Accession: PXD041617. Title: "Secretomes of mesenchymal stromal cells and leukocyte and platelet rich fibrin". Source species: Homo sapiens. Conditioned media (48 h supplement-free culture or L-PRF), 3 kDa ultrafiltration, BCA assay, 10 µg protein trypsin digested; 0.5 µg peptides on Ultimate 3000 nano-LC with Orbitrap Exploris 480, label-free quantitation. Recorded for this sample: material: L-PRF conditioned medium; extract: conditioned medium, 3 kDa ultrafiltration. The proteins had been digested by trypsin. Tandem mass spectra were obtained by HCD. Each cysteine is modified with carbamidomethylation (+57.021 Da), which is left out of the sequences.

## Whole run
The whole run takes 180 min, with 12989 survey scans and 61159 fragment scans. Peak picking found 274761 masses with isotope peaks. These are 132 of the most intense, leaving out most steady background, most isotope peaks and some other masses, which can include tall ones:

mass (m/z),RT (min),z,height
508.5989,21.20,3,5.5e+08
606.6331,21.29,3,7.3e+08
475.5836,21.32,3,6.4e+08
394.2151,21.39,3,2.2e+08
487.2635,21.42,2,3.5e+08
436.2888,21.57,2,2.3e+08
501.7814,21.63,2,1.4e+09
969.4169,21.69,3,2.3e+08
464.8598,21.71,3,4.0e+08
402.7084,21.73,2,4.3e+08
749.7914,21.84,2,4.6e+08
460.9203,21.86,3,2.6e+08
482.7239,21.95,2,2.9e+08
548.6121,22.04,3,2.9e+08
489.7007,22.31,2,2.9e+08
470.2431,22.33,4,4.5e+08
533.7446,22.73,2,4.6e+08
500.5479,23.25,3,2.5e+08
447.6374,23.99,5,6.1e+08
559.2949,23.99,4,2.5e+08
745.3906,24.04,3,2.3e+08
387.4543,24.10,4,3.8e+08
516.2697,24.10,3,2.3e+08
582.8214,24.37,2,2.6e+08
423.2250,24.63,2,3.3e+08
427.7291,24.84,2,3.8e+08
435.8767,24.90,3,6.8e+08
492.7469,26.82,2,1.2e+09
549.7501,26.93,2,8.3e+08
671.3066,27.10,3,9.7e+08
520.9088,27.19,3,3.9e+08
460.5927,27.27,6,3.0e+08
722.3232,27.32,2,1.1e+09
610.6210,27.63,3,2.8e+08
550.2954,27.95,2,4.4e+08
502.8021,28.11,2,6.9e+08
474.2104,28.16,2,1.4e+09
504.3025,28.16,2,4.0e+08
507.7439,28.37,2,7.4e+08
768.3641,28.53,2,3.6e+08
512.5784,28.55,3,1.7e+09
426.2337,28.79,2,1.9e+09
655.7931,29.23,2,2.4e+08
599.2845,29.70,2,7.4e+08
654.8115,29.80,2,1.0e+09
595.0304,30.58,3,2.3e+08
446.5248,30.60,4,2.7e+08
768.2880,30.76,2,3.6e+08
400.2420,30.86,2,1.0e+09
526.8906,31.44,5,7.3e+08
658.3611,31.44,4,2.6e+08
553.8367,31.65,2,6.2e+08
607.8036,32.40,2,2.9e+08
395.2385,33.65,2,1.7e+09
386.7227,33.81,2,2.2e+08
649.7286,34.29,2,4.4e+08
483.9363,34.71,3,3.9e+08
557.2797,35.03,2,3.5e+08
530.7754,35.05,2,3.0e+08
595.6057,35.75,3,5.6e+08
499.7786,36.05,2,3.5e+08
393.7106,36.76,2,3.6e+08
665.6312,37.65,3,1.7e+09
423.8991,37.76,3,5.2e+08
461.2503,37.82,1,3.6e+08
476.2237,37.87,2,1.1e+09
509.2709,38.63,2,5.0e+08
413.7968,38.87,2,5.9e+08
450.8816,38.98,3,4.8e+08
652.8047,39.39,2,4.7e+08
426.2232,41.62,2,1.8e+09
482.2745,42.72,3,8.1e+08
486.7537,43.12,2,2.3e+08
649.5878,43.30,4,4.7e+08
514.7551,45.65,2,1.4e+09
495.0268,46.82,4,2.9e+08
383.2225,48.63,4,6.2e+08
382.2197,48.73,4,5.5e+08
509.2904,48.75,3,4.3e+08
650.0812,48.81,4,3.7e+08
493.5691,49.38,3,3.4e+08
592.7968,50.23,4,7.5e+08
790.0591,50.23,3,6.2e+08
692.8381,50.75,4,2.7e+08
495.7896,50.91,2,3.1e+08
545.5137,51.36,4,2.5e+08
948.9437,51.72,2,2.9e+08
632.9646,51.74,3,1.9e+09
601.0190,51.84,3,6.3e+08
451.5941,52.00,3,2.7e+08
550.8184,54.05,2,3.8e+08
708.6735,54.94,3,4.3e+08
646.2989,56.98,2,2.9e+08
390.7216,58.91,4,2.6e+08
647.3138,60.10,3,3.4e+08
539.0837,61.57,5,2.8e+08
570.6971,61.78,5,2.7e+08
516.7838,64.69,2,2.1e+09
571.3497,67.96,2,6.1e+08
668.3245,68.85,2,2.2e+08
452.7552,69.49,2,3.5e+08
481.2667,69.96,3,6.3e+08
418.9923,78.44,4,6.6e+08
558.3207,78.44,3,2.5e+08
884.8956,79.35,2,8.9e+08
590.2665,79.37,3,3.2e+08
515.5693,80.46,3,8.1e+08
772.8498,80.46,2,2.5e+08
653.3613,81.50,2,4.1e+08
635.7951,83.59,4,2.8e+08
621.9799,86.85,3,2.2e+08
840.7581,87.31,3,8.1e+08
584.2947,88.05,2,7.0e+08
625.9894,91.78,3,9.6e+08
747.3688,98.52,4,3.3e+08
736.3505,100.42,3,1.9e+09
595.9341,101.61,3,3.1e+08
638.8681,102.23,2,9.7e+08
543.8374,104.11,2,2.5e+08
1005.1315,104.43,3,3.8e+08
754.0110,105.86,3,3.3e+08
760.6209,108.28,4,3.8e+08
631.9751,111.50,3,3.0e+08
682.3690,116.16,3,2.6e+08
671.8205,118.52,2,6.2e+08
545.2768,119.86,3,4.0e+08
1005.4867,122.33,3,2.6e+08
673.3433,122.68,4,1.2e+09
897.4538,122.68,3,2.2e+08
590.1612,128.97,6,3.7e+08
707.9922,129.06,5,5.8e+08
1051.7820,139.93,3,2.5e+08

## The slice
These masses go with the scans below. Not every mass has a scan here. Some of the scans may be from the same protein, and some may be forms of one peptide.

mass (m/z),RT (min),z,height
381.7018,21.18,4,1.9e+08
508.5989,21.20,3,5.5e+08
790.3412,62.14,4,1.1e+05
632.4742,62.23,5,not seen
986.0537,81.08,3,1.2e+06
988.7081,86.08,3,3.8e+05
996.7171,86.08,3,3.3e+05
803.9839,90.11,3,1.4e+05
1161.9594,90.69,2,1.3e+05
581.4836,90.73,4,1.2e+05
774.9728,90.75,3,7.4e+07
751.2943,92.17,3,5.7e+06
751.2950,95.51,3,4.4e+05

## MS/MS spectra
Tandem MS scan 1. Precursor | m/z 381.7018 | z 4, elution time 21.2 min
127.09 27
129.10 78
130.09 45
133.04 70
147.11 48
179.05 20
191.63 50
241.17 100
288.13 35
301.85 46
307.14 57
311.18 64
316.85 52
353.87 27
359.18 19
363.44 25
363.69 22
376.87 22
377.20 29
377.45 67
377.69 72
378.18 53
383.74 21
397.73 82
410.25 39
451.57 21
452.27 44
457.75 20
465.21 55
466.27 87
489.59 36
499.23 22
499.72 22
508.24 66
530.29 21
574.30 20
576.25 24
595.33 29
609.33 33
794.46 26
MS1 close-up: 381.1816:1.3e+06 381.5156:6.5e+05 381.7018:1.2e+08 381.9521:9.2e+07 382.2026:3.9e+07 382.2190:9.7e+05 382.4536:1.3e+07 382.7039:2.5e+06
Proposed sequence: GPRVVERHQSACK, 99%
Source protein: Fibrinogen alpha chain (FGA, P02671)
Annotation: a2+ at 127.09 | y1-H2O+ at 129.10 | y1-NH3+ at 130.09 | Imm-C(cam) at 133.04 | y1+ at 147.11 | y5-H2O++ at 288.13 | y2+ at 307.14 | b3+ at 311.18 | b9+++ at 353.87 | prec-H2O++++ at 377.20 | prec-NH3++++ at 377.45 | prec-NH3++++ isotope at 377.69 | y3+ at 378.18 | b7++ at 397.73 | b4+ at 410.25 | b8-NH3++ at 457.75 | y4+ at 465.21 | b8++ at 466.27 | y12+++ at 489.59 | y8-H2O++ at 499.23 | y8-NH3++ at 499.72 | y8++ at 508.24 | b9++ at 530.29 | y5-NH3+ at 576.25 | b11++ at 609.33 | b7+ at 794.46

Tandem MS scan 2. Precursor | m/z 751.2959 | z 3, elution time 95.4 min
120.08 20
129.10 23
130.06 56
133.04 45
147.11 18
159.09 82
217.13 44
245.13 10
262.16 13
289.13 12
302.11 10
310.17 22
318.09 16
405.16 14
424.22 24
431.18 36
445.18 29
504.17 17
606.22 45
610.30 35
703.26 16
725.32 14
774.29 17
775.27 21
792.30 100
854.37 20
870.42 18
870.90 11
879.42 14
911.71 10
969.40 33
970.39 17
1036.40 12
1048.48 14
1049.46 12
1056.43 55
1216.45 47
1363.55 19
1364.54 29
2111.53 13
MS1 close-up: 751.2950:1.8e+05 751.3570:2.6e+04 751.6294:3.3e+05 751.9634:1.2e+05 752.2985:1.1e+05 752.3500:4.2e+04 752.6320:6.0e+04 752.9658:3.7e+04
Proposed sequence: CKDSDWPFCSDEDWNYK, 99%
Source protein: Fibrinogen alpha chain (FGA, P02671)
Annotation: Imm-F at 120.08 | y1-H2O+ at 129.10 | a1+ at 133.04 | y1+ at 147.11 | Imm-W at 159.09 | internal PF-CO at 217.13 | internal PF at 245.13 | b2+ at 289.13 | y2+ at 310.17 | internal DSD at 318.09 | internal PFC at 405.16 | y3+ at 424.22 | b7++ at 445.18 | internal DSDW at 504.17 | b5+ at 606.22 | y4+ at 610.30 | y5+ at 725.32 | b6-H2O+ at 774.29 | b6-NH3+ at 775.27 | b6+ at 792.30 | y6+ at 854.37 | y7+ at 969.40 | b8+ at 1036.40 | y8+ at 1056.43 | y9+ at 1216.45

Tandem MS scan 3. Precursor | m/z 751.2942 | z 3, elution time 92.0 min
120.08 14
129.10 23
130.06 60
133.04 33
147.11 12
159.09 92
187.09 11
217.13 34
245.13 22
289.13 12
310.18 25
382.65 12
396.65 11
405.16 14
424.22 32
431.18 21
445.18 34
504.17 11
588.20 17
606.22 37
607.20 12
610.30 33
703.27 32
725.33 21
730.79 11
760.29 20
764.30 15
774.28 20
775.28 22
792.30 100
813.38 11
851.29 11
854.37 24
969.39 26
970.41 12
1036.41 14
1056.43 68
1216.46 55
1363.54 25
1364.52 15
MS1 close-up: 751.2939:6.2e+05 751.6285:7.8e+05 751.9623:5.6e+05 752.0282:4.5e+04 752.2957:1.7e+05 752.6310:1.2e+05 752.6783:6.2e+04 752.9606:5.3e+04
The same precursor as scan 2, but 3 min earlier. The peaks in common include that scan's y2+, y3+, y4+, y5+, y6+, y7+, y8+ and y9+.
Proposed sequence: CKDSDWPFCSDEDWNYK, 99%
Source protein: Fibrinogen alpha chain (FGA, P02671)
Annotation: Imm-F at 120.08 | y1-H2O+ at 129.10 | a1+ at 133.04 | y1+ at 147.11 | Imm-W at 159.09 | internal PF-CO at 217.13 | internal PF at 245.13 | b2+ at 289.13 | y2+ at 310.18 | b6++ at 396.65 | internal PFC at 405.16 | y3+ at 424.22 | b7++ at 445.18 | internal DSDW at 504.17 | b5-H2O+ at 588.20 | b5+ at 606.22 | y4+ at 610.30 | y5+ at 725.33 | y11++ at 730.79 | a6+ at 764.30 | b6-H2O+ at 774.28 | b6-NH3+ at 775.28 | b6+ at 792.30 | y6+ at 854.37 | y7+ at 969.39 | b8+ at 1036.41 | y8+ at 1056.43 | y9+ at 1216.46 | y10+ at 1363.54

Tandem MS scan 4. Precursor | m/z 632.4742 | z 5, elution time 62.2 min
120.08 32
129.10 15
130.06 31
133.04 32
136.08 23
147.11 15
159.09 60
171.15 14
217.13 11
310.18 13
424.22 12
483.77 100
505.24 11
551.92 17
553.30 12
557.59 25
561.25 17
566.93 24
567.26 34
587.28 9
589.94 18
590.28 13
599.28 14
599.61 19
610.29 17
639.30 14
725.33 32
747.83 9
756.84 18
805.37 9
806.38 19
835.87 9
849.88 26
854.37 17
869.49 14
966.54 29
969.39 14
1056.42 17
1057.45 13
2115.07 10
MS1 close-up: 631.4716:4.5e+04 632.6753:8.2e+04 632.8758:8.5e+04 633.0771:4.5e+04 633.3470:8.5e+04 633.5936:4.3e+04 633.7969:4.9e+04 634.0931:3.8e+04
Compared with scan 2, the neutral mass is about 906.47 Da heavier. Recurring here: that scan's y1+, y2+, y3+, y4+, y5+, y6+, y7+ and y8+.
Proposed sequence: VVERHQSACKDSDWPFCSDEDWNYK, 90%
Source protein: Fibrinogen alpha chain (FGA, P02671)
Annotation: Imm-F at 120.08 | y1-H2O+ at 129.10 | Imm-C(cam) at 133.04 | Imm-Y at 136.08 | y1+ at 147.11 | Imm-W at 159.09 | a2+ at 171.15 | y2+ at 310.18 | y3+ at 424.22 | b14+++ at 566.93 | b14+++ isotope at 567.26 | b15+++ at 599.28 | b15+++ isotope at 599.61 | y4+ at 610.29 | y5+ at 725.33 | b13-H2O++ at 747.83 | b13++ at 756.84 | b14++ at 849.88 | y6+ at 854.37 | y7+ at 969.39 | y8+ at 1056.42

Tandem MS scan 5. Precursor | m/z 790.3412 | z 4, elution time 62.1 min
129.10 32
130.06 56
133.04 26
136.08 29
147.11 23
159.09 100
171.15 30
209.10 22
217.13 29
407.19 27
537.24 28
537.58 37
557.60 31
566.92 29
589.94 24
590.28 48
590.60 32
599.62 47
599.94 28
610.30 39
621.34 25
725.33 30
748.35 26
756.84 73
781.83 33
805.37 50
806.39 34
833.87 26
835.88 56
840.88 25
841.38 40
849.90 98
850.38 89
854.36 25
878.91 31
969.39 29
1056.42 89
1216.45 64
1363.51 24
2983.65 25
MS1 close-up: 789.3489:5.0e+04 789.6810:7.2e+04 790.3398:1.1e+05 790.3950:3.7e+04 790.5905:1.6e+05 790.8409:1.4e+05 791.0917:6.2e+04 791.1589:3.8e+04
The same neutral mass as scan 4, in a different charge state and at about the same time. The peaks in common include scan 4's b14++, b14+++, y1+, y4+, y5+, y6+, y7+ and y8+.
Proposed sequence: VVERHQSACKDSDWPFCSDEDWNYK, 90%
Source protein: Fibrinogen alpha chain (FGA, P02671)
Annotation: y1-H2O+ at 129.10 | Imm-C(cam) at 133.04 | Imm-Y at 136.08 | y1+ at 147.11 | Imm-W at 159.09 | a2+ at 171.15 | y3-NH3+ at 407.19 | b14+++ at 566.92 | y4+ at 610.30 | b5+ at 621.34 | y5+ at 725.33 | b13-NH3++ at 748.35 | b13++ at 756.84 | b14-H2O++ at 840.88 | b14-NH3++ at 841.38 | b14++ at 849.90 | y6+ at 854.36 | y7+ at 969.39 | y8+ at 1056.42 | y9+ at 1216.45 | y10+ at 1363.51

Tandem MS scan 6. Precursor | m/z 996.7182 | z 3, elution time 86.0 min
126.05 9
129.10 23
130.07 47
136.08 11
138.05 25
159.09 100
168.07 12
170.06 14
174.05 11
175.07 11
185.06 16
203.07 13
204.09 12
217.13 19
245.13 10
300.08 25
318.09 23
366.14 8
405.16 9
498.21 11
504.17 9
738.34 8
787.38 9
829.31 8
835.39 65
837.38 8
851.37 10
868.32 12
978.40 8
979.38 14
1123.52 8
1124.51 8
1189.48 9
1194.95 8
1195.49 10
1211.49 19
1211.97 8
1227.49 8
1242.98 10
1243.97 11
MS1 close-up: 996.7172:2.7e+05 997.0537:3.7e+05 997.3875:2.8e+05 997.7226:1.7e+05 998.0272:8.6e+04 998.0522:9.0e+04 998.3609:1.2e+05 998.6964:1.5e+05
Proposed sequence: DSDWP[+15.9949]FCSDEDW[+31.9898]NYKCPSGCRMK, 40%
Source protein: Fibrinogen alpha chain (FGA, P02671), if the peptide is right
Annotation: y1-H2O+ at 129.10 | Imm-Y at 136.08 | Imm-W at 159.09 | a2+ at 175.07 | b2-H2O+ at 185.06 | b2+ at 203.07 | b3-H2O+ at 300.08 | b3+ at 318.09 | y8++ at 498.21 | b4+ at 504.17 | y6+ at 738.34 | y7+ at 835.39 | y8-NH3+ at 978.40 | y9+ at 1123.52 | y19++ at 1242.98

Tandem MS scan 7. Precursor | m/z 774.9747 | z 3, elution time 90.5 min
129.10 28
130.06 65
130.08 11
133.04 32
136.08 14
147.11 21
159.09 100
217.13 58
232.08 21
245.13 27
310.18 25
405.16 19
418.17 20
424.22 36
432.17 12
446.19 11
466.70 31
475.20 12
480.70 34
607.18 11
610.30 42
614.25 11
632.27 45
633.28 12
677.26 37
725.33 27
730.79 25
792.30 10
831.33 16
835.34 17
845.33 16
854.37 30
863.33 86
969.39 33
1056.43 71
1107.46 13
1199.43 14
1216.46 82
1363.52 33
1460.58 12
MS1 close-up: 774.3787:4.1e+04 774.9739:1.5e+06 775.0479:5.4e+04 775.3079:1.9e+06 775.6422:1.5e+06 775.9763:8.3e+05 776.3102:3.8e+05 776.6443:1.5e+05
Against scan 2, this peptide measures about 71.04 Da heavier. Recurring here: that scan's y2+, y3+, y4+, y5+, y6+, y7+, y8+ and y9+. Shifted by that mass, divided by the ion's charge: scan 2's b5+ to 677.26 (b6+ here), b6+ to 863.33 (b7+ here), b7++ to 480.70 (b8++ here), b8+ to 1107.46 (b9+ here).
Proposed sequence: ACKDSDWPFCSDEDWNYK, 99%
Source protein: Fibrinogen alpha chain (FGA, P02671)
Annotation: y1-H2O+ at 129.10 | y1-NH3+ at 130.08 | Imm-C(cam) at 133.04 | Imm-Y at 136.08 | y1+ at 147.11 | Imm-W at 159.09 | internal PF-CO at 217.13 | b2+ at 232.08 | internal PF at 245.13 | y2+ at 310.18 | internal PFC at 405.16 | y3+ at 424.22 | b7++ at 432.17 | internal KDSD at 446.19 | b4+ at 475.20 | b8++ at 480.70 | y4+ at 610.30 | b6+ at 677.26 | y5+ at 725.33 | y11++ at 730.79 | a7+ at 835.34 | b7-H2O+ at 845.33 | y6+ at 854.37 | b7+ at 863.33 | y7+ at 969.39 | y8+ at 1056.43 | b9+ at 1107.46 | y9-NH3+ at 1199.43 | y9+ at 1216.46 | y10+ at 1363.52 | y11+ at 1460.58

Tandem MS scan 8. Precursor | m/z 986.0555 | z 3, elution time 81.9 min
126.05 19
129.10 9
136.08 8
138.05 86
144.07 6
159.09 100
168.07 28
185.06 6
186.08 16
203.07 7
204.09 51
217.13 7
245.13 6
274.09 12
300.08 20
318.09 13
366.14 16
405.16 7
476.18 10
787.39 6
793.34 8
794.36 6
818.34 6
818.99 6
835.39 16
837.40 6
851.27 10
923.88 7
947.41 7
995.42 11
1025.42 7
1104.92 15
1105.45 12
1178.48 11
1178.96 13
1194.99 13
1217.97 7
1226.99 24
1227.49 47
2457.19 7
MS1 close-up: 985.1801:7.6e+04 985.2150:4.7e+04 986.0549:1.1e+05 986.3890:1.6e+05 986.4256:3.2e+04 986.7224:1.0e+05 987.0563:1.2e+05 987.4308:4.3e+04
Proposed sequence: DSDWPFCSDEDW[+15.9949]NYKCPSGCRMK, 35%
Source protein: Fibrinogen alpha chain (FGA, P02671), if the peptide is right
Annotation: y1-H2O+ at 129.10 | Imm-Y at 136.08 | Imm-W at 159.09 | b2-H2O+ at 185.06 | b2+ at 203.07 | b3-H2O+ at 300.08 | b3+ at 318.09 | internal PFC at 405.16 | y12-NH3++ at 793.34 | y7+ at 835.39 | y14++ at 923.88 | y8+ at 995.42 | y17++ at 1104.92 | y18++ at 1178.48 | y19-H2O++ at 1217.97 | y19++ at 1226.99 | y19++ isotope at 1227.49

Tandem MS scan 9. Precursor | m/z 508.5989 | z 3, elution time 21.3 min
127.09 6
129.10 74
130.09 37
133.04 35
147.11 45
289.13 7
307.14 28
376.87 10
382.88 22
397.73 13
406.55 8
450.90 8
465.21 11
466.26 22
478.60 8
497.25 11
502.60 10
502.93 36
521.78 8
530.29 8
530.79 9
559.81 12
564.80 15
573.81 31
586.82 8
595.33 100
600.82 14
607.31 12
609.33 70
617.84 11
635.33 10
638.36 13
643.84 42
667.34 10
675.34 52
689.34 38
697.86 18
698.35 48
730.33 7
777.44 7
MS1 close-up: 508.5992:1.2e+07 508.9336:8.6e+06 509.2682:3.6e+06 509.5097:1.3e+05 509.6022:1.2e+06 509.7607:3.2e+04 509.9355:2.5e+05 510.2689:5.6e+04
The same neutral mass as scan 1, at another charge and at about the same time. Recurring here: that scan's b7++, b8++, b9++, b11++, y1+, y2+ and y4+.
Proposed sequence: GPRVVERHQSACK, 99%
Source protein: Fibrinogen alpha chain (FGA, P02671)
Annotation: a2+ at 127.09 | y1-H2O+ at 129.10 | y1-NH3+ at 130.09 | Imm-C(cam) at 133.04 | y1+ at 147.11 | y2-H2O+ at 289.13 | y2+ at 307.14 | b7++ at 397.73 | y4+ at 465.21 | b8++ at 466.26 | prec-H2O+++ at 502.60 | prec-NH3+++ at 502.93 | b9-NH3++ at 521.78 | b9++ at 530.29 | b9++ isotope at 530.79 | b10-H2O++ at 564.80 | b10++ at 573.81 | b11-NH3++ at 600.82 | y10++ at 607.31 | b11++ at 609.33 | b6+ at 638.36 | b12++ at 689.34 | y6+ at 730.33 | b7-NH3+ at 777.44

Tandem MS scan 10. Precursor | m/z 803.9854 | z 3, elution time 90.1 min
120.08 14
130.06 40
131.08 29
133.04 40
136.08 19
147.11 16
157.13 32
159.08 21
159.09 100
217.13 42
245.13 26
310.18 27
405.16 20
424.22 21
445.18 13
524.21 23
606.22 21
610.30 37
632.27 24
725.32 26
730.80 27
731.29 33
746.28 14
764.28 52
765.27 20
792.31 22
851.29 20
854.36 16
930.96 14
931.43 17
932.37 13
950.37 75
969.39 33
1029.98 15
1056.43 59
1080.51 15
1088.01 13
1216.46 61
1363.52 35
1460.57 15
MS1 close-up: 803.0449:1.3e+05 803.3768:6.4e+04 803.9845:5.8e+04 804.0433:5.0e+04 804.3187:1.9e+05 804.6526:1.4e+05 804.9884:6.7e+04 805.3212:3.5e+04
Compared with scan 7, the neutral mass is about 87.03 Da heavier. Recurring here: scan 7's y5+, y6+, y7+, y8+, y9+, y10+, y11+ and y11++. Moved by the same mass, divided by the ion's charge: that scan's b6+ to 764.28 (b7+ here), b7+ to 950.37 (b8+ here), b8++ to 524.21 (b9++ here).
Proposed sequence: SACKDSDWPFCSDEDWNYK, 99%
Source protein: Fibrinogen alpha chain (FGA, P02671)
Annotation: Imm-F at 120.08 | a2+ at 131.08 | Imm-C(cam) at 133.04 | Imm-Y at 136.08 | y1+ at 147.11 | b2+ at 159.08 | Imm-W at 159.09 | internal PF-CO at 217.13 | internal PF at 245.13 | y2+ at 310.18 | internal PFC at 405.16 | y3+ at 424.22 | b9++ at 524.21 | y4+ at 610.30 | y5+ at 725.32 | y11++ at 730.80 | b7-H2O+ at 746.28 | b7+ at 764.28 | y6+ at 854.36 | b8-H2O+ at 932.37 | b8+ at 950.37 | y7+ at 969.39 | y8+ at 1056.43 | y9+ at 1216.46 | y10+ at 1363.52 | y11+ at 1460.57

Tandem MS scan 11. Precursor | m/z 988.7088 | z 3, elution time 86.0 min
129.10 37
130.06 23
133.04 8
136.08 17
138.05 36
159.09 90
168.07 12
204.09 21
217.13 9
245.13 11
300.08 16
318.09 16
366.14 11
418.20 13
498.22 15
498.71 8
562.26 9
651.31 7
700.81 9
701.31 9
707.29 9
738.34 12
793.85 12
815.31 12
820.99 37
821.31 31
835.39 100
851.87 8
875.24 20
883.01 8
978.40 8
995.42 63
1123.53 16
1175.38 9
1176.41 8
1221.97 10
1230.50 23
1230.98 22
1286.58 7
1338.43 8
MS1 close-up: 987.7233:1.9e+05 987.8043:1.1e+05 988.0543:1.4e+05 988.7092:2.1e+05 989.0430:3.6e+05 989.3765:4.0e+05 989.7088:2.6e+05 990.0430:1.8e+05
Proposed sequence: DSDWPFCSDEDWNYKCPSGCRMK + an aluminium ion in place of three protons (+23.958 Da) (site open), 40%
Source protein: Fibrinogen alpha chain (FGA, P02671), if the peptide is right
Annotation: y1-H2O+ at 129.10 | Imm-C(cam) at 133.04 | Imm-Y at 136.08 | Imm-W at 159.09 | internal PF-CO at 217.13 | internal PF at 245.13 | b3-H2O+ at 300.08 | b3+ at 318.09 | y7++ at 418.20 | y8++ at 498.22 | y9++ at 562.26 | y5+ at 651.31 | y11++ at 700.81 | y11++ isotope at 701.31 | y6+ at 738.34 | y12++ at 793.85 | y7+ at 835.39 | y20+++ at 883.01 | y8-NH3+ at 978.40 | y8+ at 995.42 | y9+ at 1123.53 | y19-H2O++ at 1221.97 | y19++ at 1230.98 | y10+ at 1286.58

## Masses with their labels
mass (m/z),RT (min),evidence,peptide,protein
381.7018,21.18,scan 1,GPRVVERHQSACK,FGA
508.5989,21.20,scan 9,GPRVVERHQSACK,FGA
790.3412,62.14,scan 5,VVERHQSACKDSDWPFCSDEDWNYK,FGA
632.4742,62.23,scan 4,VVERHQSACKDSDWPFCSDEDWNYK,FGA
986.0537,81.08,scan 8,DSDWPFCSDEDW[+15.9949]NYKCPSGCRMK (only a guess),"FGA, if the peptide is right"
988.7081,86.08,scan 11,"DSDWPFCSDEDWNYKCPSGCRMK and an aluminium ion in place of three protons (+23.958 Da), position not fixed by the fragments (only a guess)","FGA, if the peptide is right"
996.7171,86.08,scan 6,DSDWP[+15.9949]FCSDEDW[+31.9898]NYKCPSGCRMK (only a guess),"FGA, if the peptide is right"
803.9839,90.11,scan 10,SACKDSDWPFCSDEDWNYK,FGA
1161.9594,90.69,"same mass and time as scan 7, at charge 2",ACKDSDWPFCSDEDWNYK,FGA
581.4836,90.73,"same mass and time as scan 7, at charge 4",ACKDSDWPFCSDEDWNYK,FGA
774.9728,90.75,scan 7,ACKDSDWPFCSDEDWNYK,FGA
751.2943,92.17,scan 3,CKDSDWPFCSDEDWNYK,FGA
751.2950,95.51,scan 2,CKDSDWPFCSDEDWNYK,FGA

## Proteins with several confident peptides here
- Scans 1, 2, 3, 4, 5, 7, 9 and 10: 5 peptides of Fibrinogen alpha chain (FGA, P02671). These scans cover residues 36-63 of its 866 residues. Scans 6, 8 and 11 may belong here too.